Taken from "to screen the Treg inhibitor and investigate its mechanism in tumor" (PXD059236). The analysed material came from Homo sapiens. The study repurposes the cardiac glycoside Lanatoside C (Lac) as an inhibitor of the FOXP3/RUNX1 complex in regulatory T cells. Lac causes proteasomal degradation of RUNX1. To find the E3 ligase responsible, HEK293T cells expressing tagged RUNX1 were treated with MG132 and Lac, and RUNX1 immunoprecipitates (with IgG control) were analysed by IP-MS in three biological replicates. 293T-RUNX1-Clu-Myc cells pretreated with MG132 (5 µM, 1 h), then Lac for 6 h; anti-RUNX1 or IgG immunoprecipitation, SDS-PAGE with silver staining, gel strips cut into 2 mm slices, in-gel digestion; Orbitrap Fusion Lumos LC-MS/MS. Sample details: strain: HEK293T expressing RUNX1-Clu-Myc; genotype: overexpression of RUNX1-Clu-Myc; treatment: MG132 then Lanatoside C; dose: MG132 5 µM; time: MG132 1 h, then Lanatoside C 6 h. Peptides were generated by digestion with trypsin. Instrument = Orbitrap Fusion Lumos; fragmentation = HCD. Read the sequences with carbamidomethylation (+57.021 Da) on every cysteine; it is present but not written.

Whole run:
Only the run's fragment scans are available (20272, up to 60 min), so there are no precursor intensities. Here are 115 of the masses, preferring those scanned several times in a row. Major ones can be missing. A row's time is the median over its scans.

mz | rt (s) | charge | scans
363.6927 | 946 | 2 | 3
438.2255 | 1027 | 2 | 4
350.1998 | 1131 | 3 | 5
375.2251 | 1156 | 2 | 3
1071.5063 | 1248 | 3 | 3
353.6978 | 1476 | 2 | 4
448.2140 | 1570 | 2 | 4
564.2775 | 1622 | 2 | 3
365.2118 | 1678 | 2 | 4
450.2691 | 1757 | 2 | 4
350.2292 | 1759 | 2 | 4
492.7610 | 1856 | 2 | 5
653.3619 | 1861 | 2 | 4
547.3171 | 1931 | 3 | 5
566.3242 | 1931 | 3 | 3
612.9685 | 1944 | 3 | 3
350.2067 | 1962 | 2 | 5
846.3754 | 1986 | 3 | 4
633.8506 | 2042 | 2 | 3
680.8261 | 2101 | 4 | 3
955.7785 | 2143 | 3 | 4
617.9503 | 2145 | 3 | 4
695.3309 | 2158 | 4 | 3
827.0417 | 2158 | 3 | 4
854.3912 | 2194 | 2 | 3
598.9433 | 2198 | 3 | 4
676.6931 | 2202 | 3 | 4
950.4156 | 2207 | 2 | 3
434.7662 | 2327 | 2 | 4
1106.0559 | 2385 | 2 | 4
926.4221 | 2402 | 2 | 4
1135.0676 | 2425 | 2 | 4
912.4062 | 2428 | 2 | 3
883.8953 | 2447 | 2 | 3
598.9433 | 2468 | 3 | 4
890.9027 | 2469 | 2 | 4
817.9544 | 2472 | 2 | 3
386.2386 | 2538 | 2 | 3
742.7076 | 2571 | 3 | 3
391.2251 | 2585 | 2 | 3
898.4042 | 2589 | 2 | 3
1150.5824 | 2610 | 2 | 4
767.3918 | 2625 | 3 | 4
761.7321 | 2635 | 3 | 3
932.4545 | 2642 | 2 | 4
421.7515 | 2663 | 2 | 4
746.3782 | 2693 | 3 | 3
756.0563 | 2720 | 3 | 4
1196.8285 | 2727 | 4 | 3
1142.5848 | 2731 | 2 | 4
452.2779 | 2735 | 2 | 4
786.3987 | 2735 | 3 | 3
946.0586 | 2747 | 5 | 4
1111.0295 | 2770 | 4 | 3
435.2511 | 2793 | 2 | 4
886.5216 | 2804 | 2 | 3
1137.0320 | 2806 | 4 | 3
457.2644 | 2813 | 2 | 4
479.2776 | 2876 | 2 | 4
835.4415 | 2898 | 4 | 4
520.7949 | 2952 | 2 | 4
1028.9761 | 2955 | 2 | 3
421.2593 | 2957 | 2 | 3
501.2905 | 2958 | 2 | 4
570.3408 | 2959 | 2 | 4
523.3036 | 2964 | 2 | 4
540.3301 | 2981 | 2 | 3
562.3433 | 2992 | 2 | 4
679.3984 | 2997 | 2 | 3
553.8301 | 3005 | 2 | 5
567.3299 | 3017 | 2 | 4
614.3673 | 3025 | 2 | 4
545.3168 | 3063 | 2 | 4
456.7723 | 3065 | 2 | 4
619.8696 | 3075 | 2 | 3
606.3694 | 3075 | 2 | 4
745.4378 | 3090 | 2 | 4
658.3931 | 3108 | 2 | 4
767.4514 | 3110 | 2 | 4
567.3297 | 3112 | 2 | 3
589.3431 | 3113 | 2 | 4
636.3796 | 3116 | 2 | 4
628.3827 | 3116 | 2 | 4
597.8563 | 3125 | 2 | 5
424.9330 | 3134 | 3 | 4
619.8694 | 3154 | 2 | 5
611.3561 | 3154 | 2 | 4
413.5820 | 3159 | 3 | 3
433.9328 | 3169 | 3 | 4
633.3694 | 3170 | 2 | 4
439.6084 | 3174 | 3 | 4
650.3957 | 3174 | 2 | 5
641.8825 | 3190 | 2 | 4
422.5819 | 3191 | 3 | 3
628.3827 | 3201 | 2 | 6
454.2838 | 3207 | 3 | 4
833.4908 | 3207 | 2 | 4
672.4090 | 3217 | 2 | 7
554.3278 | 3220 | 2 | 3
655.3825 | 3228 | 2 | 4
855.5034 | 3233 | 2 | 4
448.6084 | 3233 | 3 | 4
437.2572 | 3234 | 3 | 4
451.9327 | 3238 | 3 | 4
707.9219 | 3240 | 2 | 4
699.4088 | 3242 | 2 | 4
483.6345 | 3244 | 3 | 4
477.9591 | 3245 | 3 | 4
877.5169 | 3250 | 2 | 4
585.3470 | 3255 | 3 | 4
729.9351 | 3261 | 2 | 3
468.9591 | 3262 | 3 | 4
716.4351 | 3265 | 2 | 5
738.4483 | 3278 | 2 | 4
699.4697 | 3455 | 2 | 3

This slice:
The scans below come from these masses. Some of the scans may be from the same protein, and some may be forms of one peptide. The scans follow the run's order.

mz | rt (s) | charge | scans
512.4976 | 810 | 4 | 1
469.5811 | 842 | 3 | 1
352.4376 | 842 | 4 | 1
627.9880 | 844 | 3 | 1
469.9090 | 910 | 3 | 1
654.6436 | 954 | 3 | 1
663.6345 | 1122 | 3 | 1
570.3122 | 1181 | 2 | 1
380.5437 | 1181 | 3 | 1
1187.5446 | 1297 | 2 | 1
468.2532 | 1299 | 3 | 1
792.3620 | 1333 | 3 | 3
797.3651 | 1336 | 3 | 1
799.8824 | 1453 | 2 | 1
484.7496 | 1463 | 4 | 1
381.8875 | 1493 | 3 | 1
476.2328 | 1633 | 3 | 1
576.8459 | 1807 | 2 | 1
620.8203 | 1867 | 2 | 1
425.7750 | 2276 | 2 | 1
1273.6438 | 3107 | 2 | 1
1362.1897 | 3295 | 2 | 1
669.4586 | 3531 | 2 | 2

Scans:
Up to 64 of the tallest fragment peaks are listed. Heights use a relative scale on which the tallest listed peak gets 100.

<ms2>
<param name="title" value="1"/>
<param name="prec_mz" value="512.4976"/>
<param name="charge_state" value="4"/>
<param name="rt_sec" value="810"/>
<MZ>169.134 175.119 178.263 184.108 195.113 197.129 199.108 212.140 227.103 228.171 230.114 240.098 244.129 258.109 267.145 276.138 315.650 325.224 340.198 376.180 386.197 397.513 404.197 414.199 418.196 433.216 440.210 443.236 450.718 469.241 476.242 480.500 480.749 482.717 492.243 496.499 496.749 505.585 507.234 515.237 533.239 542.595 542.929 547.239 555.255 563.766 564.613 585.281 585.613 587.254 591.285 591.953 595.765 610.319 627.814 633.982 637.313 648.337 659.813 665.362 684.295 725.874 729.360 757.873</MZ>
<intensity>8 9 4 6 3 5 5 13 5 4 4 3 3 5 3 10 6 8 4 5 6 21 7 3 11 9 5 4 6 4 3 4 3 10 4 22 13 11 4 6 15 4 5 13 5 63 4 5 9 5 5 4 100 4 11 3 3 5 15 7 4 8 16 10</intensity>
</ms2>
Assignment: M[+15.9949]KQEPVKPEEGRDM[+15.9949]ANR
Confidence: secure
Competing matches: none found
From: Transforming protein RhoA (RHOA, P61586)
Annotation: 169.134 -> internal PV-CO, 175.119 -> y1, 197.129 -> internal PV, 199.108 -> internal EP-CO, 212.140 -> b2-CH4SO, 227.103 -> internal EP, 228.171 -> internal VK, 230.114 -> internal QE-CO, 240.098 -> internal QE-H2O, 258.109 -> internal QE, 276.138 -> b2, 315.650 -> b5++, 325.224 -> internal PVK, 340.198 -> b3-CH4SO, 386.197 -> y7-CH4SO++, 397.513 -> y10+++, 404.197 -> b3, 418.196 -> y7++, 440.210 -> y11+++, 443.236 -> y4-CH4SO, 450.718 -> y8-CH4SO++, 469.241 -> b8-NH3++, 482.717 -> y8++, 496.499 -> prec-CH4SO++++, 496.749 -> prec-CH4SO++++ isotope, 505.585 -> y13+++, 507.234 -> y4, 515.237 -> y9-CH4SO++, 533.239 -> b4, 547.239 -> y9++, 563.766 -> y10-CH4SO++, 587.254 -> y10-NH3++, 591.285 -> y15+++, 595.765 -> y10++, 627.814 -> y11-CH4SO++, 633.982 -> y16+++, 659.813 -> y11++, 665.362 -> b6-CH4SO, 684.295 -> internal PEEGRD, 725.874 -> y13-CH4SO++, 729.360 -> b6, 757.873 -> y13++

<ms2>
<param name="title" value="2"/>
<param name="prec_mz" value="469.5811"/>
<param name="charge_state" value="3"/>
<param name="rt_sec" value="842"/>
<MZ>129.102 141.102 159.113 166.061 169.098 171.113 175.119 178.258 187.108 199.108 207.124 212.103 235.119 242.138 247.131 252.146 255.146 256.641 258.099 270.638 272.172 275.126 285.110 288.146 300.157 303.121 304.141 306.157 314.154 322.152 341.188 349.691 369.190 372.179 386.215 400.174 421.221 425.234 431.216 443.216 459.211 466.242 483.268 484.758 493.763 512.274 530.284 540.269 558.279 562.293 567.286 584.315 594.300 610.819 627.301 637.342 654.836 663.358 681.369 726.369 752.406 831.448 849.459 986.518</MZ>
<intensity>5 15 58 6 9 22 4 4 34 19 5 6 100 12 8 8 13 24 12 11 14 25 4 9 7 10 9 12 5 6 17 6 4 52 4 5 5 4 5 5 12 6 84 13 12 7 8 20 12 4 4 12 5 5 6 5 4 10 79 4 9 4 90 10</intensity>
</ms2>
Assignment: VSPHHPAPTPNPR
Confidence: secure
Competing matches: none found
From: Runt-related transcription factor 1 (RUNX1, Q01196)
Annotation: 159.113 -> a2, 169.098 -> b2-H2O, 171.113 -> internal PT-CO, 175.119 -> y1, 187.108 -> b2, 199.108 -> internal PT, 207.124 -> internal PH-CO, 212.103 -> internal PN, 235.119 -> internal PH, 242.138 -> y4++, 247.131 -> internal HH-CO, 255.146 -> y2-NH3, 270.638 -> b5-H2O++, 272.172 -> y2, 275.126 -> internal HH, 304.141 -> internal SPH-H2O, 306.157 -> internal HPA, 322.152 -> internal SPH, 341.188 -> y6++, 369.190 -> y3-NH3, 372.179 -> internal PHH, 386.215 -> y3, 421.221 -> b4, 425.234 -> y8++, 443.216 -> internal HHPA, 459.211 -> internal SPHH, 466.242 -> y4-NH3, 483.268 -> y4, 484.758 -> y9-H2O++, 493.763 -> y9++, 530.284 -> a5, 540.269 -> b5-H2O, 558.279 -> b5, 562.293 -> y10++, 567.286 -> y5-NH3, 584.315 -> y5, 610.819 -> y11++, 663.358 -> y6-H2O, 681.369 -> y6, 726.369 -> b7, 752.406 -> y7, 831.448 -> y8-H2O, 849.459 -> y8, 986.518 -> y9

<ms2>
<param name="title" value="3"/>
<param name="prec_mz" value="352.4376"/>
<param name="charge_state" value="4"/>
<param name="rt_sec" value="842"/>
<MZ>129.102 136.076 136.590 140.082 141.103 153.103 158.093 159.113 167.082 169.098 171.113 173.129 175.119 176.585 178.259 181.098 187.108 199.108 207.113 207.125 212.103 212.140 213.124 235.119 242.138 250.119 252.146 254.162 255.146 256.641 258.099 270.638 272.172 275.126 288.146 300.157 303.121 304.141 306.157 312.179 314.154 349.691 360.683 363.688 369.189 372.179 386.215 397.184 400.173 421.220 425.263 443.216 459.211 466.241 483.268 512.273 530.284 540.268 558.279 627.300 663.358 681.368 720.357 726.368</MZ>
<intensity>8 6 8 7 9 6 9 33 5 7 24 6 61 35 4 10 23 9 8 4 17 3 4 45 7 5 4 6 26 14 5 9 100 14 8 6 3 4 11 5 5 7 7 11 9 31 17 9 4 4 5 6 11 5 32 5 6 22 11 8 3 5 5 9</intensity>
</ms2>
Same neutral mass as scan 2, at another charge and at about the same time. The peaks in common include scan 2's b5, b7, y1, y2, y3, y4, y4++ and y6.
Assignment: VSPHHPAPTPNPR
Confidence: secure
Competing matches: none found
From: Runt-related transcription factor 1 (RUNX1, Q01196)
Annotation: 136.590 -> y2++, 158.093 -> y1-NH3, 159.113 -> a2, 169.098 -> b2-H2O, 171.113 -> internal PT-CO, 175.119 -> y1, 181.098 -> internal PT-H2O, 187.108 -> b2, 199.108 -> internal PT, 207.125 -> internal PH-CO, 212.103 -> internal PN, 235.119 -> internal PH, 242.138 -> y4++, 254.162 -> y2-H2O, 255.146 -> y2-NH3, 270.638 -> b5-H2O++, 272.172 -> y2, 275.126 -> internal HH, 306.157 -> internal HPA, 363.688 -> b7++, 369.189 -> y3-NH3, 372.179 -> internal PHH, 386.215 -> y3, 421.220 -> b4, 443.216 -> internal HHPA, 459.211 -> internal SPHH, 466.241 -> y4-NH3, 483.268 -> y4, 530.284 -> a5, 540.268 -> b5-H2O, 558.279 -> b5, 663.358 -> y6-H2O, 681.368 -> y6, 726.368 -> b7

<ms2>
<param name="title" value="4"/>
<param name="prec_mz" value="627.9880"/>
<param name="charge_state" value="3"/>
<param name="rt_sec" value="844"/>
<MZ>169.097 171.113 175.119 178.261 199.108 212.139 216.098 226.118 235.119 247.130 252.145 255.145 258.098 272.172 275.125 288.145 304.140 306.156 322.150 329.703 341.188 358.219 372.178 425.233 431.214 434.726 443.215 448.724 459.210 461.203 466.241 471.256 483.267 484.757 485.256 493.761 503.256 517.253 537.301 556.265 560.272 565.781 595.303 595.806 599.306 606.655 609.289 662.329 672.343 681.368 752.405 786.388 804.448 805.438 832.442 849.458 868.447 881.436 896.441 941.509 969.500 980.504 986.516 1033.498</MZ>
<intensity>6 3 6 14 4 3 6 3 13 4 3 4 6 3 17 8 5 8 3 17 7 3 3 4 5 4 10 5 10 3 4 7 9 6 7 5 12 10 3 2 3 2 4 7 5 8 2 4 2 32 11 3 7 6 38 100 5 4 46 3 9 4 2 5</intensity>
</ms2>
Against scan 2, the neutral mass is about 475.22 Da heavier. Shared peaks include scan 2's y4, y6, y6++, y7, y8, y8++, y9 and y9++. Shifted by that mass: that scan's b2 to 662.329 (b6 here), b4 to 896.441 (b8 here), b5 to 1033.498 (b9 here).
Assignment: TAM[+15.9949]RVSPHHPAPTPNPR
Confidence: secure
Competing matches: none found
From: Runt-related transcription factor 1 (RUNX1, Q01196)
Annotation: 169.097 -> internal PA, 171.113 -> internal PT-CO, 175.119 -> y1, 199.108 -> internal PT, 235.119 -> internal PH, 247.130 -> internal HH-CO, 255.145 -> y2-NH3, 272.172 -> y2, 275.125 -> internal HH, 304.140 -> internal SPH-H2O, 306.156 -> internal HPA, 322.150 -> internal SPH, 341.188 -> y6++, 372.178 -> internal PHH, 425.233 -> y8++, 443.215 -> internal HHPA, 448.724 -> b8++, 459.210 -> internal SPHH, 466.241 -> y4-NH3, 483.267 -> y4, 484.757 -> y9-H2O++, 493.761 -> y9++, 517.253 -> b9++, 565.781 -> b10++, 606.655 -> prec-CH4SO+++, 662.329 -> b6, 681.368 -> y6, 752.405 -> y7, 832.442 -> b8-CH4SO, 849.458 -> y8, 868.447 -> a8, 896.441 -> b8, 969.500 -> b9-CH4SO, 986.516 -> y9, 1033.498 -> b9

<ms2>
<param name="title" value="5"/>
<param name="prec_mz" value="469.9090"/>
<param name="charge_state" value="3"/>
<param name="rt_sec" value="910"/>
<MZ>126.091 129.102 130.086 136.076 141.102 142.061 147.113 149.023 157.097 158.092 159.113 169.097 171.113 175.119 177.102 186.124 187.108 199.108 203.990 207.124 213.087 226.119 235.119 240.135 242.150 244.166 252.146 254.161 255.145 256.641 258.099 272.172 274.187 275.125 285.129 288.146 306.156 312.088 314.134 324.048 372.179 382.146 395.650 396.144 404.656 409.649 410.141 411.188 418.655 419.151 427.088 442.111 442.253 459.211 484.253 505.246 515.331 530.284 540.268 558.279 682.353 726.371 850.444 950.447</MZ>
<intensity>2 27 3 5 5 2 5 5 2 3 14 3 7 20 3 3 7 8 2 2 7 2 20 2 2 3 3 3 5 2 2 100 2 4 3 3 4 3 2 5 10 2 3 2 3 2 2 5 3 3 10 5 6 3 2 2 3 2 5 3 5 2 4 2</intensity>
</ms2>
Compared with scan 2, this peptide measures about 0.98 Da heavier. Recurring here: scan 2's b2, b5, b7, y1 and y2. Moved by the same mass: scan 2's y4 to 484.253, y6 to 682.353, y8 to 850.444.
Assignment: VSPHHPAPTPN[+0.9840]PR
Confidence: secure
Competing matches: none found
From: Runt-related transcription factor 1 (RUNX1, Q01196)
Annotation: 158.092 -> y1-NH3, 159.113 -> a2, 169.097 -> b2-H2O, 171.113 -> internal PT-CO, 175.119 -> y1, 187.108 -> b2, 199.108 -> internal PT, 207.124 -> internal PH-CO, 213.087 -> internal PN[+0.9840], 235.119 -> internal PH, 254.161 -> y2-H2O, 255.145 -> y2-NH3, 272.172 -> y2, 275.125 -> internal HH, 306.156 -> internal HPA, 314.134 -> internal TPN[+0.9840], 372.179 -> internal PHH, 411.188 -> internal PTPN[+0.9840], 459.211 -> internal SPHH, 484.253 -> y4, 530.284 -> a5, 540.268 -> b5-H2O, 558.279 -> b5, 682.353 -> y6, 726.371 -> b7, 850.444 -> y8

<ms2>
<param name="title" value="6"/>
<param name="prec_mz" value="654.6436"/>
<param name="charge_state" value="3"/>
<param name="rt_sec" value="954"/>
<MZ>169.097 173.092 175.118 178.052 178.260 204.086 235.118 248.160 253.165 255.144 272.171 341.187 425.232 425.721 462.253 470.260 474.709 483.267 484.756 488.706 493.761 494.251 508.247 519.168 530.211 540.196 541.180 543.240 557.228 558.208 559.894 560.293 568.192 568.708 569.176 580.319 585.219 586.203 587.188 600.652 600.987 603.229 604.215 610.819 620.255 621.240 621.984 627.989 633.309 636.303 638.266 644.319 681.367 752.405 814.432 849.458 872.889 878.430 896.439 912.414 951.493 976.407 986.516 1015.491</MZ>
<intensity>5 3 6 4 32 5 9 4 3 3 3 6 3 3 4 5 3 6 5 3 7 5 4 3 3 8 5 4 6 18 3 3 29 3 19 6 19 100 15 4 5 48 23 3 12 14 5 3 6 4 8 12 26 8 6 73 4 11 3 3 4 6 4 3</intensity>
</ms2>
Compared with scan 4, the neutral mass is about 79.97 Da heavier. Shared peaks include scan 4's y4, y6, y6++, y7, y8, y8++, y9 and y9++. Moved by the same mass, divided by the ion's charge: scan 4's b8 to 976.407, b8++ to 488.706.
Assignment: TAM[+15.9949]RVS[+79.9663]PHHPAPTPNPR
Confidence: probable
Competing matches: none found
From: Runt-related transcription factor 1 (RUNX1, Q01196)
Annotation: 173.092 -> b2, 175.118 -> y1, 255.144 -> y2-NH3, 272.171 -> y2, 341.187 -> y6++, 425.232 -> y8++, 483.267 -> y4, 484.756 -> y9-H2O++, 488.706 -> b8++, 493.761 -> y9++, 508.247 -> b9-H3PO4++, 610.819 -> y11++, 621.984 -> prec-H3PO4+++, 633.309 -> prec-CH4SO+++, 644.319 -> b6-H3PO4, 681.367 -> y6, 752.405 -> y7, 849.458 -> y8, 878.430 -> b8-H3PO4, 976.407 -> b8, 986.516 -> y9, 1015.491 -> b9-H3PO4

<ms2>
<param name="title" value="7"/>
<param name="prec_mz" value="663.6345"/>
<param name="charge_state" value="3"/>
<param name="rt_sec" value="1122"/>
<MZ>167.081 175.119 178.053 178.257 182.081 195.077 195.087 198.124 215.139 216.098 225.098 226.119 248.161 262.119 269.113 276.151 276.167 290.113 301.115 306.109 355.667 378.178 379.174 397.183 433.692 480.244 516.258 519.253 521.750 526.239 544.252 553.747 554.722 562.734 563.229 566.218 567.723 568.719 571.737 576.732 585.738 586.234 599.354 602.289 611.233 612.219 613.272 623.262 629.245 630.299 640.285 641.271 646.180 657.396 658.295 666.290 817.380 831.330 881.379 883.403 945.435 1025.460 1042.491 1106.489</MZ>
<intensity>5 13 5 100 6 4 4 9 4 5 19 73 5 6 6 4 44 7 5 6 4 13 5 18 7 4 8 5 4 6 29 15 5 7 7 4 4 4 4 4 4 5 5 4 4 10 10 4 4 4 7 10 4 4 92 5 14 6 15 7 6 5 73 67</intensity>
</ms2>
Assignment: HSTAFNPQPQSQM[+15.9949]QDTR
Confidence: secure
Competing matches: none found
From: Runt-related transcription factor 1 (RUNX1, Q01196)
Annotation: 175.119 -> y1, 198.124 -> internal PQ-CO, 216.098 -> internal QS, 225.098 -> b2, 226.119 -> internal PQ, 262.119 -> internal FN, 276.167 -> y2, 378.178 -> b7++, 379.174 -> b4-H2O, 397.183 -> b4, 433.692 -> b8-NH3++, 516.258 -> a5, 519.253 -> y4, 521.750 -> y9-CH4SO++, 526.239 -> b5-H2O, 544.252 -> b5, 553.747 -> y9++, 602.289 -> y5-CH4SO, 630.299 -> a6, 640.285 -> b6-H2O, 641.271 -> b6-NH3, 658.295 -> b6, 666.290 -> y5, 817.380 -> y7-CH4SO, 881.379 -> y7, 883.403 -> b8, 945.435 -> y8-CH4SO, 1042.491 -> y9-CH4SO, 1106.489 -> y9

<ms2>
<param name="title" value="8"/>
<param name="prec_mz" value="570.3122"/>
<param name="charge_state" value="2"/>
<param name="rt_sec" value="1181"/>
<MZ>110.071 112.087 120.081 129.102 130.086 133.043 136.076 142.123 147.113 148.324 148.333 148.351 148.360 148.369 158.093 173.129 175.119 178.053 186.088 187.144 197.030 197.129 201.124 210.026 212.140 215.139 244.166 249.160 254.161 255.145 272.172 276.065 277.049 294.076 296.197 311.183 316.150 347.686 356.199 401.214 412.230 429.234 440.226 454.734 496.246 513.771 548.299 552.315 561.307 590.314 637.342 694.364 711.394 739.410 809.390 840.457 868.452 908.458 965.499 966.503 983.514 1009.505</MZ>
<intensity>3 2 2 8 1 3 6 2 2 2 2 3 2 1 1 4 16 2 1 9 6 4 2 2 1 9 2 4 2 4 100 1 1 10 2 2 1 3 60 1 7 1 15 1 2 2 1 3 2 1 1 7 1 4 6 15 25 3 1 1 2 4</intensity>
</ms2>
Assignment: ITVDGPREPR
Confidence: secure
Competing matches: none found
From: Runt-related transcription factor 1 (RUNX1, Q01196)
Annotation: 112.087 -> R-NH3 immonium, 158.093 -> y1-NH3, 173.129 -> internal TV-CO, 175.119 -> y1, 187.144 -> a2, 197.129 -> b2-H2O, 201.124 -> internal TV, 215.139 -> b2, 254.161 -> y2-H2O, 255.145 -> y2-NH3, 272.172 -> y2, 296.197 -> b3-H2O, 311.183 -> internal GPR, 316.150 -> internal TVD, 347.686 -> y6-NH3++, 356.199 -> y6++, 401.214 -> y3, 429.234 -> b4, 440.226 -> internal GPRE, 454.734 -> y8-NH3++, 513.771 -> y9++, 561.307 -> prec-H2O++, 637.342 -> y5-NH3, 694.364 -> y6-NH3, 711.394 -> y6, 739.410 -> b7, 809.390 -> y7-NH3, 840.457 -> a8, 868.452 -> b8, 908.458 -> y8-NH3, 965.499 -> b9, 966.503 -> b9 isotope, 1009.505 -> y9-NH3

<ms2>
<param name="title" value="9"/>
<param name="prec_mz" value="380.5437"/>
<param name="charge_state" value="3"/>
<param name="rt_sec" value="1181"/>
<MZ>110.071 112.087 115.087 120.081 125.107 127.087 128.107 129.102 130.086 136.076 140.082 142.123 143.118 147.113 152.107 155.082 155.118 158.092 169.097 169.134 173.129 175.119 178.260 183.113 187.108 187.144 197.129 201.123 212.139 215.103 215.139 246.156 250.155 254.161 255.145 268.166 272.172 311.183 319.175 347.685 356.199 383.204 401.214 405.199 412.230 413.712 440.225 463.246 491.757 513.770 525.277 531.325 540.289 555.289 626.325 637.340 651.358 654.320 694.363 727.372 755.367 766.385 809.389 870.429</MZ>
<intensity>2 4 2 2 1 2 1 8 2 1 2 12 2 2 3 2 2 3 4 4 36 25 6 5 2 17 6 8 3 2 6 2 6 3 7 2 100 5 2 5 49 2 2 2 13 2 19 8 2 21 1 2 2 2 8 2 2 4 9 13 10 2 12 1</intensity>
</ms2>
Same neutral mass as scan 8, in a different charge state and at about the same time. The peaks in common include that scan's b2, y1, y2, y3, y6++ and y9++.
Assignment: ITVDGPREPR
Confidence: secure
Competing matches: none found
From: Runt-related transcription factor 1 (RUNX1, Q01196)
Annotation: 112.087 -> R-NH3 immonium, 127.087 -> internal GP-CO, 155.082 -> internal GP, 158.092 -> y1-NH3, 173.129 -> internal TV-CO, 175.119 -> y1, 183.113 -> internal TV-H2O, 187.108 -> internal VD-CO, 187.144 -> a2, 197.129 -> b2-H2O, 201.123 -> internal TV, 215.103 -> internal VD, 215.139 -> b2, 254.161 -> y2-H2O, 255.145 -> y2-NH3, 272.172 -> y2, 311.183 -> internal GPR, 319.175 -> y5-NH3++, 347.685 -> y6-NH3++, 356.199 -> y6++, 383.204 -> y3-H2O, 401.214 -> y3, 405.199 -> y7-NH3++, 413.712 -> y7++, 440.225 -> internal GPRE, 463.246 -> y8++, 513.770 -> y9++, 540.289 -> y4-NH3, 637.340 -> y5-NH3, 694.363 -> y6-NH3, 809.389 -> y7-NH3

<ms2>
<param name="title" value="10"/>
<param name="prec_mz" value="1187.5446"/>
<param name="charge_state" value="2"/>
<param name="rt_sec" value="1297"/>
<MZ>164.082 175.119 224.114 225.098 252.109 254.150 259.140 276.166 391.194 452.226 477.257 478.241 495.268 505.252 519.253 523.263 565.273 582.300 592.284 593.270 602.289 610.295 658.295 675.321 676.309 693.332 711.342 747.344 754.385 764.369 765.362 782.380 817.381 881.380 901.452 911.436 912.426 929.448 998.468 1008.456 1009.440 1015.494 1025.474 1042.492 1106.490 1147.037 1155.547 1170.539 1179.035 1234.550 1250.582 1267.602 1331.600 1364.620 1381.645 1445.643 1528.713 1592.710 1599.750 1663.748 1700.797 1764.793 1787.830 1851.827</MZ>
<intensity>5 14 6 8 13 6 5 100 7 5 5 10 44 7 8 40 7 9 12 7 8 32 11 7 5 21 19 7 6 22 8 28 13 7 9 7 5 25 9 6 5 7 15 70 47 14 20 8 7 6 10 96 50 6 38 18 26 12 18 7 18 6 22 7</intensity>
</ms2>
Against scan 7, this peptide measures about 385.19 Da heavier. The peaks in common include that scan's y1, y2, y4, y7 and y9. Shifted by that mass: scan 7's b2 to 610.295 (b6 here), b4 to 782.380 (b8 here), b5 to 929.448 (b9 here).
Assignment: ASLNHSTAFNPQPQSQM[+15.9949]QDTR
Confidence: secure
Competing matches: none found
From: Runt-related transcription factor 1 (RUNX1, Q01196)
Annotation: 175.119 -> y1, 224.114 -> internal NH-CO, 225.098 -> internal HS, 252.109 -> internal NH, 254.150 -> b3-H2O, 259.140 -> y2-NH3, 276.166 -> y2, 391.194 -> y3, 452.226 -> internal SLNH, 495.268 -> a5, 505.252 -> b5-H2O, 519.253 -> y4, 523.263 -> b5, 582.300 -> a6, 592.284 -> b6-H2O, 593.270 -> b6-NH3, 602.289 -> y5-CH4SO, 610.295 -> b6, 693.332 -> b7-H2O, 711.342 -> b7, 754.385 -> a8, 764.369 -> b8-H2O, 782.380 -> b8, 817.381 -> y7-CH4SO, 881.380 -> y7, 901.452 -> a9, 911.436 -> b9-H2O, 912.426 -> b9-NH3, 929.448 -> b9, 1009.440 -> y8, 1025.474 -> b10-H2O, 1042.492 -> y9-CH4SO, 1106.490 -> y9, 1155.547 -> prec-CH4SO++, 1179.035 -> prec-NH3++, 1234.550 -> y10, 1250.582 -> b12-H2O, 1267.602 -> y11-CH4SO, 1331.600 -> y11, 1381.645 -> y12-CH4SO, 1445.643 -> y12, 1528.713 -> y13-CH4SO, 1592.710 -> y13, 1599.750 -> y14-CH4SO, 1663.748 -> y14, 1700.797 -> y15-CH4SO, 1764.793 -> y15, 1787.830 -> y16-CH4SO, 1851.827 -> y16

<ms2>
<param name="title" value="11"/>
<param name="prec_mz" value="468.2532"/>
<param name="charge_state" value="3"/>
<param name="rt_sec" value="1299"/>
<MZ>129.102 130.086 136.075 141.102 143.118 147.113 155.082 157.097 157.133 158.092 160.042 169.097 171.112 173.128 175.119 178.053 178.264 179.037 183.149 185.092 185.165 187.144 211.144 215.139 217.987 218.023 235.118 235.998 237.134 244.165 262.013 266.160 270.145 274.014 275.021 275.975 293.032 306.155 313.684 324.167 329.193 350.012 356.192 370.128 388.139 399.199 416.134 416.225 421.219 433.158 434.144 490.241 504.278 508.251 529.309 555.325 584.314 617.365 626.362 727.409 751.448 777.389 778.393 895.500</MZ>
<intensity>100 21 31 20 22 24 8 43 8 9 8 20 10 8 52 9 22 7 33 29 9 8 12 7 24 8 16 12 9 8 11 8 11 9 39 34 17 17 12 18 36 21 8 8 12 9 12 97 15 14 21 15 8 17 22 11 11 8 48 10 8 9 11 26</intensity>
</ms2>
Assignment: SPSVHPATPISPGR
Confidence: secure
Competing matches: none found
From: Runt-related transcription factor 1 (RUNX1, Q01196)
Annotation: 157.097 -> a2, 158.092 -> y1-NH3, 175.119 -> y1, 185.092 -> b2, 270.145 -> internal PAT, 306.155 -> internal HPA, 313.684 -> y6++, 324.167 -> internal SVH, 329.193 -> y3, 399.199 -> y4-NH3, 416.225 -> y4, 421.219 -> internal PSVH, 490.241 -> b5-H2O, 508.251 -> b5, 529.309 -> y5, 626.362 -> y6, 727.409 -> y7, 777.389 -> b8, 895.500 -> y9

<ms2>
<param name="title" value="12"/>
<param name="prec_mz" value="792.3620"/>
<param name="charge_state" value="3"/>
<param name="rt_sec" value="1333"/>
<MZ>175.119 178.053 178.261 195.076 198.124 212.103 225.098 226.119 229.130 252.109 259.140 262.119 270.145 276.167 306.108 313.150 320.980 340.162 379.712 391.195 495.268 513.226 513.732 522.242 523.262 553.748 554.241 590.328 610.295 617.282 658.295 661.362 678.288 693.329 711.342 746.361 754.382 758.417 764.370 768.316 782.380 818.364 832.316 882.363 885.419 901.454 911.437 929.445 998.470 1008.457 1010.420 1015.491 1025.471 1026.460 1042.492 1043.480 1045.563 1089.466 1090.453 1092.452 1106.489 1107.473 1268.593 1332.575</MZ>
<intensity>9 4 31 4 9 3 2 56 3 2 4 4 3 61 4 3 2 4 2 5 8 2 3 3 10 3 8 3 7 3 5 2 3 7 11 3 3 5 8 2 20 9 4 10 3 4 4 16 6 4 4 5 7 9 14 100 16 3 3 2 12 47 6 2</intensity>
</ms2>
Compared with scan 10, this peptide measures about 0.99 Da heavier. The peaks in common include scan 10's b5, b6, b7, b8, b9, y1, y2 and y3. Moved by the same mass: scan 10's y7 to 882.363, y8 to 1010.420, y9 to 1107.473, y11 to 1332.575.
Assignment: ASLNHSTAFNPQPQSQM[+15.9949]Q[+0.9840]DTR
Confidence: uncertain
Competing matches: ASLNHSTAFNPQPQSQ[+0.9840]M[+15.9949]QDTR [uncertain]
From: Runt-related transcription factor 1 (RUNX1, Q01196)
Annotation, taking the likeliest candidate: 175.119 -> y1, 198.124 -> internal PQ-CO, 212.103 -> internal NP, 225.098 -> internal HS, 226.119 -> internal PQ, 252.109 -> y4-NH3++, 259.140 -> y2-NH3, 262.119 -> internal FN, 276.167 -> y2, 313.150 -> internal PQS, 340.162 -> internal NPQ, 391.195 -> y3, 495.268 -> a5, 513.732 -> b10-NH3++, 522.242 -> y9-CH4SO++, 523.262 -> b5, 554.241 -> y9++, 610.295 -> b6, 693.329 -> b7-H2O, 711.342 -> b7, 754.382 -> a8, 764.370 -> b8-H2O, 782.380 -> b8, 818.364 -> y7-CH4SO, 882.363 -> y7, 901.454 -> a9, 911.437 -> b9-H2O, 929.445 -> b9, 1010.420 -> y8, 1025.471 -> b10-H2O, 1026.460 -> b10-NH3, 1043.480 -> y9-CH4SO, 1089.466 -> y9-H2O, 1090.453 -> y9-NH3, 1107.473 -> y9, 1268.593 -> b12, 1332.575 -> y11

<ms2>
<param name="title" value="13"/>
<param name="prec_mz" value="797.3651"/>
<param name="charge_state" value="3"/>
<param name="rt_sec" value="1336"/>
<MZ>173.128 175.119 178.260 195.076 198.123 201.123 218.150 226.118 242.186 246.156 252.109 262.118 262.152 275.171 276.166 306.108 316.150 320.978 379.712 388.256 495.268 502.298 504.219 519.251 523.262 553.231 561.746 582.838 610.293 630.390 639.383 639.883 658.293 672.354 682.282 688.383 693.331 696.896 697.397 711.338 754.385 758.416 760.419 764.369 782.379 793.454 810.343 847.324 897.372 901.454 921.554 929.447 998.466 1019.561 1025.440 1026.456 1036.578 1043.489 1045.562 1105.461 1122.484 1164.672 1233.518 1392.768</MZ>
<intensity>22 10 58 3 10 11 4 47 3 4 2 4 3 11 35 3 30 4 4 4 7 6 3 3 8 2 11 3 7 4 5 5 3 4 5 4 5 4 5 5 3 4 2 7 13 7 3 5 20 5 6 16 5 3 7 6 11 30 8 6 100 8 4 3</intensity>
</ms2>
Against scan 10, the neutral mass is about 16.00 Da heavier. Recurring here: that scan's b5, b6, b7, b8, b9, y1, y2 and y4. Moved by the same mass: scan 10's y7 to 897.372, y8 to 1025.440, y9 to 1122.484.
Assignment: ASLNHSTAFNPQPQSQM[+31.9898]QDTR
Confidence: probable
Competing matches: none found
From: Runt-related transcription factor 1 (RUNX1, Q01196)
Annotation: 173.128 -> internal SL-CO, 175.119 -> y1, 198.123 -> internal PQ-CO, 201.123 -> internal SL, 226.118 -> internal PQ, 252.109 -> internal NH, 262.118 -> internal FN, 276.166 -> y2, 495.268 -> a5, 504.219 -> y8-H2O++, 519.251 -> y4, 523.262 -> b5, 553.231 -> y9-NH3++, 561.746 -> y9++, 610.293 -> b6, 682.282 -> y5, 693.331 -> b7-H2O, 711.338 -> b7, 754.385 -> a8, 764.369 -> b8-H2O, 782.379 -> b8, 810.343 -> y6, 897.372 -> y7, 901.454 -> a9, 929.447 -> b9, 1025.440 -> y8, 1026.456 -> b10-NH3, 1043.489 -> b10, 1105.461 -> y9-NH3, 1122.484 -> y9, 1233.518 -> y10-NH3

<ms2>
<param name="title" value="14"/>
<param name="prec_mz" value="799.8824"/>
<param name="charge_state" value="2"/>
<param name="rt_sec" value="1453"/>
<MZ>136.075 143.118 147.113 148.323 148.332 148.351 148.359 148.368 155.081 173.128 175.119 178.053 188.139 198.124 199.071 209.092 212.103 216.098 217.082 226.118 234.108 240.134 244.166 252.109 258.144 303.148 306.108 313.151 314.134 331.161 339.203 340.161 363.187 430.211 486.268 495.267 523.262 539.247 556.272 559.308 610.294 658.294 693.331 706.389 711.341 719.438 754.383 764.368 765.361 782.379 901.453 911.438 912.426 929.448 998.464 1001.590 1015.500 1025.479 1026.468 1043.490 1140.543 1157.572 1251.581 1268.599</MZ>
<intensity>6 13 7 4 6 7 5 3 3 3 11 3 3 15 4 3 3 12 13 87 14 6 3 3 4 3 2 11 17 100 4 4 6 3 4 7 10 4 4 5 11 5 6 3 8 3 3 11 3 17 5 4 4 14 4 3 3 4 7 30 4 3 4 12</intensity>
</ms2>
Relative to scan 10, this peptide measures about 775.32 Da lighter. The peaks in common include scan 10's b5, b6, b7, b8 and b9. Moved by the same mass: that scan's y8 to 234.108 (y2 here), y9 to 331.161 (y3 here), y11 to 556.272 (y5 here).
Assignment: ASLNHSTAFNPQPQS
Confidence: secure
Competing matches: none found
From: Runt-related transcription factor 1 (RUNX1, Q01196)
Annotation: 198.124 -> internal PQ-CO, 212.103 -> internal NP, 216.098 -> y2-H2O, 217.082 -> y2-NH3, 226.118 -> internal PQ, 234.108 -> y2, 244.166 -> a3, 252.109 -> internal NH, 313.151 -> y3-H2O, 314.134 -> y3-NH3, 331.161 -> y3, 340.161 -> internal NPQ, 430.211 -> internal AFNP, 495.267 -> a5, 523.262 -> b5, 539.247 -> y5-NH3, 556.272 -> y5, 610.294 -> b6, 693.331 -> b7-H2O, 711.341 -> b7, 754.383 -> a8, 764.368 -> y14++, 782.379 -> b8, 901.453 -> a9, 911.438 -> b9-H2O, 912.426 -> b9-NH3, 929.448 -> b9, 1015.500 -> a10, 1025.479 -> b10-H2O, 1026.468 -> b10-NH3, 1043.490 -> b10, 1140.543 -> b11, 1251.581 -> b12-NH3, 1268.599 -> b12

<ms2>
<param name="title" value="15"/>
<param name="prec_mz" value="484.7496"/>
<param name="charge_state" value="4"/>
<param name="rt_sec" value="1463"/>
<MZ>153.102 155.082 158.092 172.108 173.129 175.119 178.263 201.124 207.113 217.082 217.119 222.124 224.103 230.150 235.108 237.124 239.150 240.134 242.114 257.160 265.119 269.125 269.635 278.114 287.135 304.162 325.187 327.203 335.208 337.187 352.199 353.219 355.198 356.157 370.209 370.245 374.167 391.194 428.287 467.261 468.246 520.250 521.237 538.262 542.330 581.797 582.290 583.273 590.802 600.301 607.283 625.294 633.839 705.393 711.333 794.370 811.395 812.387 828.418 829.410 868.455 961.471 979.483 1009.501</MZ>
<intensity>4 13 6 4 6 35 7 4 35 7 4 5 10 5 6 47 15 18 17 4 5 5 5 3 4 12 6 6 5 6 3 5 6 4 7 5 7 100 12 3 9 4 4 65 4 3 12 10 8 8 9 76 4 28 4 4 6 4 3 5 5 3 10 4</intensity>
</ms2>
Assignment: QKLDDQTKPGSLSFSER
Confidence: secure
Competing matches: none found
From: Runt-related transcription factor 1 (RUNX1, Q01196)
Annotation: 155.082 -> internal PG, 158.092 -> y1-NH3, 173.129 -> internal SL-CO, 175.119 -> y1, 201.124 -> internal SL, 207.113 -> internal SF-CO, 217.082 -> internal SE, 224.103 -> internal PGS-H2O, 230.150 -> internal TK, 235.108 -> internal SF, 239.150 -> b2-H2O, 240.134 -> b2-NH3, 242.114 -> internal PGS, 257.160 -> b2, 269.635 -> y4++, 287.135 -> y2-NH3, 304.162 -> y2, 327.203 -> internal TKP, 353.219 -> b3-NH3, 355.198 -> internal PGSL, 370.209 -> internal KPGS, 370.245 -> b3, 374.167 -> y3-NH3, 391.194 -> y3, 467.261 -> b4-H2O, 468.246 -> b4-NH3, 520.250 -> y4-H2O, 521.237 -> y4-NH3, 538.262 -> y4, 582.290 -> b5-H2O, 583.273 -> b5-NH3, 590.802 -> b11-H2O++, 600.301 -> b5, 607.283 -> y5-H2O, 625.294 -> y5, 711.333 -> b6-NH3, 811.395 -> b7-H2O, 829.410 -> b7, 961.471 -> y9-H2O, 979.483 -> y9

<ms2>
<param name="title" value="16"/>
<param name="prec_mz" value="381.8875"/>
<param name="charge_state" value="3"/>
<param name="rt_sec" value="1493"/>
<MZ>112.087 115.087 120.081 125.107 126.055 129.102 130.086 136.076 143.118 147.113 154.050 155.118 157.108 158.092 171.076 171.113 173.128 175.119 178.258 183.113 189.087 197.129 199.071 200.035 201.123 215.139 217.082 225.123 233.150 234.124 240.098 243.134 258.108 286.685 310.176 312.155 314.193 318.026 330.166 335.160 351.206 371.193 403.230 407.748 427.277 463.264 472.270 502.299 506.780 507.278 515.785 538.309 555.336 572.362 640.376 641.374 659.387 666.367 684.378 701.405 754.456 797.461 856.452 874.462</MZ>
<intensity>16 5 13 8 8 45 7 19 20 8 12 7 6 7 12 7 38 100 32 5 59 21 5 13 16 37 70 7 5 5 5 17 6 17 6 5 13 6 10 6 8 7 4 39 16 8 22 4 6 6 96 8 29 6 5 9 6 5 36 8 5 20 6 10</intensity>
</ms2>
Assignment: LSELEQLRR
Confidence: secure
Competing matches: none found
From: Runt-related transcription factor 1 (RUNX1, Q01196)
Annotation: 112.087 -> R-NH3 immonium, 157.108 -> y1-H2O, 158.092 -> y1-NH3, 173.128 -> a2, 175.119 -> y1, 183.113 -> b2-H2O, 189.087 -> internal SE-CO, 199.071 -> internal SE-H2O, 201.123 -> b2, 215.139 -> internal EL-CO, 217.082 -> internal SE, 225.123 -> internal EL-H2O, 240.098 -> internal EQ-H2O, 243.134 -> internal EL, 258.108 -> internal EQ, 286.685 -> y4++, 312.155 -> b3-H2O, 314.193 -> y2-NH3, 330.166 -> b3, 351.206 -> y5++, 371.193 -> internal LEQ, 407.748 -> y6++, 427.277 -> y3-NH3, 463.264 -> y7-H2O++, 472.270 -> y7++, 506.780 -> y8-H2O++, 507.278 -> y8-H2O++ isotope, 515.785 -> y8++, 555.336 -> y4-NH3, 572.362 -> y4, 684.378 -> y5-NH3, 701.405 -> y5, 797.461 -> y6-NH3

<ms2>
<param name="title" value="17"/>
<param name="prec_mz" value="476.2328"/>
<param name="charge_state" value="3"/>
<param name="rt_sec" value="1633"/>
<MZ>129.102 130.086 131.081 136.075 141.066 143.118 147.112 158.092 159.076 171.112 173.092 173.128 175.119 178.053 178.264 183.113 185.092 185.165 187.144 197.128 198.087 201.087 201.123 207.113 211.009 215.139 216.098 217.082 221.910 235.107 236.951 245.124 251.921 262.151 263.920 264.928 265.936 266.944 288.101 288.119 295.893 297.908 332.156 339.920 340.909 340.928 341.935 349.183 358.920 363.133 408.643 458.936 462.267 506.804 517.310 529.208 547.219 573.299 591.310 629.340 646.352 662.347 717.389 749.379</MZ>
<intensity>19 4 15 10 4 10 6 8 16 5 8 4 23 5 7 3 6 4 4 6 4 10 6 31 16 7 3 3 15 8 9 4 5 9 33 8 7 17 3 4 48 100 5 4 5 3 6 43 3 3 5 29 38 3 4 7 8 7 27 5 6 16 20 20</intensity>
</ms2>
Assignment: ASGM[+15.9949]TTLSAELSSR
Confidence: secure
Competing matches: none found
From: Runt-related transcription factor 1 (RUNX1, Q01196)
Annotation: 131.081 -> a2, 141.066 -> b2-H2O, 158.092 -> y1-NH3, 159.076 -> b2, 175.119 -> y1, 198.087 -> b3-H2O, 216.098 -> b3, 245.124 -> y2-NH3, 262.151 -> y2, 288.119 -> internal SAE, 332.156 -> y3-NH3, 349.183 -> y3, 363.133 -> b4, 462.267 -> y4, 547.219 -> b6-H2O, 573.299 -> y5-H2O, 591.310 -> y5, 662.347 -> y6, 749.379 -> y7

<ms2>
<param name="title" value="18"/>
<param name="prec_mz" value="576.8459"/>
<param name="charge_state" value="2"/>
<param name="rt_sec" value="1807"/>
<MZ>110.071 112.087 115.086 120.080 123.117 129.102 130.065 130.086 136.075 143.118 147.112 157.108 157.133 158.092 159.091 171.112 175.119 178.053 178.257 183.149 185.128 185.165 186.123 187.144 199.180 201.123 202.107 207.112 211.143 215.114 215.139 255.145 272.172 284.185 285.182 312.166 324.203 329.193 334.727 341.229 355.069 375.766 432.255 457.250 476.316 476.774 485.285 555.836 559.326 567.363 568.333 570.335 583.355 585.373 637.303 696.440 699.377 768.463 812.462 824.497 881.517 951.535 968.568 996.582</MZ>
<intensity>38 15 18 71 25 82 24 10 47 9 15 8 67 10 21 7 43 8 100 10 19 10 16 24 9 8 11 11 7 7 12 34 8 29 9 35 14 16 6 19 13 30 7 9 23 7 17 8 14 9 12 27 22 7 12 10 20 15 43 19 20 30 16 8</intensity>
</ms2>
Assignment: AIRLELQGPR
Confidence: secure
Competing matches: none found
From: Nucleolin (NCL, P19338)
Annotation: 112.087 -> R-NH3 immonium, 157.108 -> y1-H2O, 157.133 -> a2, 158.092 -> y1-NH3, 175.119 -> y1, 185.128 -> b2, 255.145 -> y2-NH3, 272.172 -> y2, 312.166 -> y3-NH3, 324.203 -> b3-NH3, 329.193 -> y3, 341.229 -> b3, 432.255 -> b8-H2O++, 457.250 -> y4, 568.333 -> prec-NH3++, 570.335 -> y5, 583.355 -> b5, 696.440 -> b6, 699.377 -> y6, 812.462 -> y7, 824.497 -> b7, 881.517 -> b8, 951.535 -> y8-NH3, 968.568 -> y8

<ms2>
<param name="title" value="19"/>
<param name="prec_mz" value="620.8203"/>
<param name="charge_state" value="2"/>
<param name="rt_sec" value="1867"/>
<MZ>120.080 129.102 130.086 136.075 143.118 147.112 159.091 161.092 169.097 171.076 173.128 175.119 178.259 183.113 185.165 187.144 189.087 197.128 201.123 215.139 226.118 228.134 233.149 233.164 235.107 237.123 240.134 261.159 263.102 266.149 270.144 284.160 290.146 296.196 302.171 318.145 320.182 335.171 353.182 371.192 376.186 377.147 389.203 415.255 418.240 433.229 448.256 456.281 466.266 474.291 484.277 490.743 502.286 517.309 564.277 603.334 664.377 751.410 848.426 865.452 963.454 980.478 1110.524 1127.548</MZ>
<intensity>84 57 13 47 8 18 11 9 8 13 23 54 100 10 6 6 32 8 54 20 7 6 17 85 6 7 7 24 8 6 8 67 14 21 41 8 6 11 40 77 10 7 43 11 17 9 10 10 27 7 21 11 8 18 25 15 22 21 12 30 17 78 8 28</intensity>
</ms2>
Assignment: unidentified

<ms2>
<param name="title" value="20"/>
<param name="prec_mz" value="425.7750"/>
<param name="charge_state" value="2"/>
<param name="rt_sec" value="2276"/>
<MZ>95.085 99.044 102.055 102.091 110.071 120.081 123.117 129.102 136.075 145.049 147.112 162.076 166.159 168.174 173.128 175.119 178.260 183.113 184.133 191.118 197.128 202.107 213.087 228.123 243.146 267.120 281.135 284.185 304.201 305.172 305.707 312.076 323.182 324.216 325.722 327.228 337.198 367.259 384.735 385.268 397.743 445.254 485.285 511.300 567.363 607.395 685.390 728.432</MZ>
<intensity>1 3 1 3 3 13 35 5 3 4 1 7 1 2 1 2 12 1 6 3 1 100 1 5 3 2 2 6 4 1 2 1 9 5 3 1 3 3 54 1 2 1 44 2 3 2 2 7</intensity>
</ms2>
Assignment: none found

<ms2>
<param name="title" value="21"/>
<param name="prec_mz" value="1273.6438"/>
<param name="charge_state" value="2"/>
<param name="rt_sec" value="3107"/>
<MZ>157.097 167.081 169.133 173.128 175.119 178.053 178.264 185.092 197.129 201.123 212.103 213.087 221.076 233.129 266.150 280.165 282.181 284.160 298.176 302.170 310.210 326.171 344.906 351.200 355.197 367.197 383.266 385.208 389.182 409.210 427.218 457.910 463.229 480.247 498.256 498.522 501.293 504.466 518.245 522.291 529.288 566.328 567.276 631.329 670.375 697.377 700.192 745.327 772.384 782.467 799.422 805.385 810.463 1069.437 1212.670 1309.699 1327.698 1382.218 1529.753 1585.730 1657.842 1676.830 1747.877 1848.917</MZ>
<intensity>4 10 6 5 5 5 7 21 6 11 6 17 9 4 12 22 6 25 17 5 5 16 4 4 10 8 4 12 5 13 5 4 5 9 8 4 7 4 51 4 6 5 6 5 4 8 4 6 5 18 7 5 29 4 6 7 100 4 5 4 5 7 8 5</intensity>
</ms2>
Assignment: LSTAPDLTAFSDPRQFPALPSISD
Confidence: probable
Competing matches: none found
From: Runt-related transcription factor 1 (RUNX1, Q01196)
Annotation: 157.097 -> internal PS-CO, 167.081 -> internal PS-H2O, 173.128 -> a2, 185.092 -> internal PS, 201.123 -> b2, 213.087 -> internal PD, 221.076 -> y2, 280.165 -> internal LPS-H2O, 282.181 -> internal PAL, 284.160 -> b3-H2O, 298.176 -> internal LPS, 302.170 -> b3, 326.171 -> internal PDL, 355.197 -> b4-H2O, 385.208 -> internal PSIS, 427.218 -> internal PDLT, 498.256 -> internal PDLTA, 518.245 -> y5, 529.288 -> internal PRQF, 567.276 -> b6-H2O, 631.329 -> y6, 697.377 -> internal PRQFPA, 799.422 -> b8, 1309.699 -> y12-H2O, 1327.698 -> y12, 1529.753 -> y14, 1676.830 -> y15, 1747.877 -> b16, 1848.917 -> y17

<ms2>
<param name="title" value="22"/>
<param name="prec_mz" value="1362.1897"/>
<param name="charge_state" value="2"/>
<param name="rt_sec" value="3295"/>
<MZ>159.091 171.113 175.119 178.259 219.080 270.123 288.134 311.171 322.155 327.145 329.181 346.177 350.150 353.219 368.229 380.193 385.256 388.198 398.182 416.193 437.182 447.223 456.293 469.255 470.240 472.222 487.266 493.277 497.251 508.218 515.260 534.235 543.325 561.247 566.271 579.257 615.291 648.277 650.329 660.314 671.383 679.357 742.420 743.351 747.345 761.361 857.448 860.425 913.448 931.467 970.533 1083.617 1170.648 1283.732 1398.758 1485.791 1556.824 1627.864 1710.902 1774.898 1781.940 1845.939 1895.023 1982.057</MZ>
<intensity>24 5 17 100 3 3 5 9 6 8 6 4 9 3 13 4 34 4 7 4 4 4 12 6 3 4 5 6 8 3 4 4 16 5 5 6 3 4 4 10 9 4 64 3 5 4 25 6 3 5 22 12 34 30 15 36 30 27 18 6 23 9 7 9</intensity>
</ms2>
Assignment: VAGTWYSLAM[+15.9949]AASDISLLDAQSAPLR
Confidence: secure
Competing matches: none found
From: Beta-lactoglobulin (LGB, P02754, Bos taurus), a common contaminant
Annotation: 159.091 -> W immonium, 171.113 -> b2, 175.119 -> y1, 219.080 -> internal AM[+15.9949], 270.123 -> internal TW-H2O, 288.134 -> internal TW, 311.171 -> b4-H2O, 322.155 -> internal WY-CO, 329.181 -> b4, 350.150 -> internal WY, 368.229 -> y3-NH3, 385.256 -> y3, 416.193 -> internal AGTW, 437.182 -> internal WYS, 456.293 -> y4, 487.266 -> a5, 497.251 -> b5-H2O, 508.218 -> internal GTWY, 515.260 -> b5, 543.325 -> y5, 660.314 -> b6-H2O, 671.383 -> y6, 742.420 -> y7, 747.345 -> b7-H2O, 857.448 -> y8, 860.425 -> b8-H2O, 931.467 -> b9-H2O, 970.533 -> y9, 1083.617 -> y10, 1170.648 -> y11, 1283.732 -> y12, 1398.758 -> y13, 1485.791 -> y14, 1556.824 -> y15, 1627.864 -> y16, 1710.902 -> y17-CH4SO, 1774.898 -> y17, 1781.940 -> y18-CH4SO, 1845.939 -> y18, 1895.023 -> y19-CH4SO, 1982.057 -> y20-CH4SO

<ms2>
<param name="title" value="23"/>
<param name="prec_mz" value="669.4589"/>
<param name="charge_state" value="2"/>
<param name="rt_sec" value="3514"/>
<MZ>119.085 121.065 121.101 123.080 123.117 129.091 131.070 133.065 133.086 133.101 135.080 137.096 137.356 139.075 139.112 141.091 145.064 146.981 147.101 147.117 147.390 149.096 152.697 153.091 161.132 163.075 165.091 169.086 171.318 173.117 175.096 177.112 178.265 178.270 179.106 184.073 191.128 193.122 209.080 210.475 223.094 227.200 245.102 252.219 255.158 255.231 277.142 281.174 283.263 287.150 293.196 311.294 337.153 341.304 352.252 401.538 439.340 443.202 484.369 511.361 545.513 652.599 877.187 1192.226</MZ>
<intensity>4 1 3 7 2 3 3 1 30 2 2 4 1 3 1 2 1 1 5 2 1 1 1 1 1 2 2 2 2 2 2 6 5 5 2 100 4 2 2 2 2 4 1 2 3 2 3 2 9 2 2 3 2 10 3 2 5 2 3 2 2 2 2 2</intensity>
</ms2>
Assignment: no confident match

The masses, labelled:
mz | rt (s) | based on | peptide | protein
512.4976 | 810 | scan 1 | M[+15.9949]KQEPVKPEEGRDM[+15.9949]ANR | RHOA
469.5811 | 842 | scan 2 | VSPHHPAPTPNPR | RUNX1
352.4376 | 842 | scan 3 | VSPHHPAPTPNPR | RUNX1
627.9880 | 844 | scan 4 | TAM[+15.9949]RVSPHHPAPTPNPR | RUNX1
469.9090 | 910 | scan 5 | VSPHHPAPTPN[+0.9840]PR | RUNX1
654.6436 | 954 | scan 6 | TAM[+15.9949]RVS[+79.9663]PHHPAPTPNPR | RUNX1
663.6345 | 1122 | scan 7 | HSTAFNPQPQSQM[+15.9949]QDTR | RUNX1
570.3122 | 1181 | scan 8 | ITVDGPREPR | RUNX1
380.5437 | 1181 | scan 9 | ITVDGPREPR | RUNX1
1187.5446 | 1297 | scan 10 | ASLNHSTAFNPQPQSQM[+15.9949]QDTR | RUNX1
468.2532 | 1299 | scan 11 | SPSVHPATPISPGR | RUNX1
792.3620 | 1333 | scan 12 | ASLNHSTAFNPQPQSQM[+15.9949]Q[+0.9840]DTR (site uncertain) | RUNX1
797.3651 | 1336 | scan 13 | ASLNHSTAFNPQPQSQM[+31.9898]QDTR | RUNX1
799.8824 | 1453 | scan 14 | ASLNHSTAFNPQPQS | RUNX1
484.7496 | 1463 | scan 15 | QKLDDQTKPGSLSFSER | RUNX1
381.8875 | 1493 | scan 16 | LSELEQLRR | RUNX1
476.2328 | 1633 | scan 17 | ASGM[+15.9949]TTLSAELSSR | RUNX1
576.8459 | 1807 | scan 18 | AIRLELQGPR | NCL
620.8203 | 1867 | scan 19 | no label | -
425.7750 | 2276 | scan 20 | no label | -
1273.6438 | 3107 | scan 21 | LSTAPDLTAFSDPRQFPALPSISD | RUNX1
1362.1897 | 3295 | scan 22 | VAGTWYSLAM[+15.9949]AASDISLLDAQSAPLR | LGB of Bos taurus, a contaminant
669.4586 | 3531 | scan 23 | no label | -

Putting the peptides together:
- Scans 2, 3, 4, 5, 6, 7, 8, 9, 10, 11, 12, 13, 14, 15, 16, 17 and 21: 11 peptides of Runt-related transcription factor 1 (RUNX1, Q01196). These scans cover residues 168-177, 181-244 and 266-317 of its 453 residues.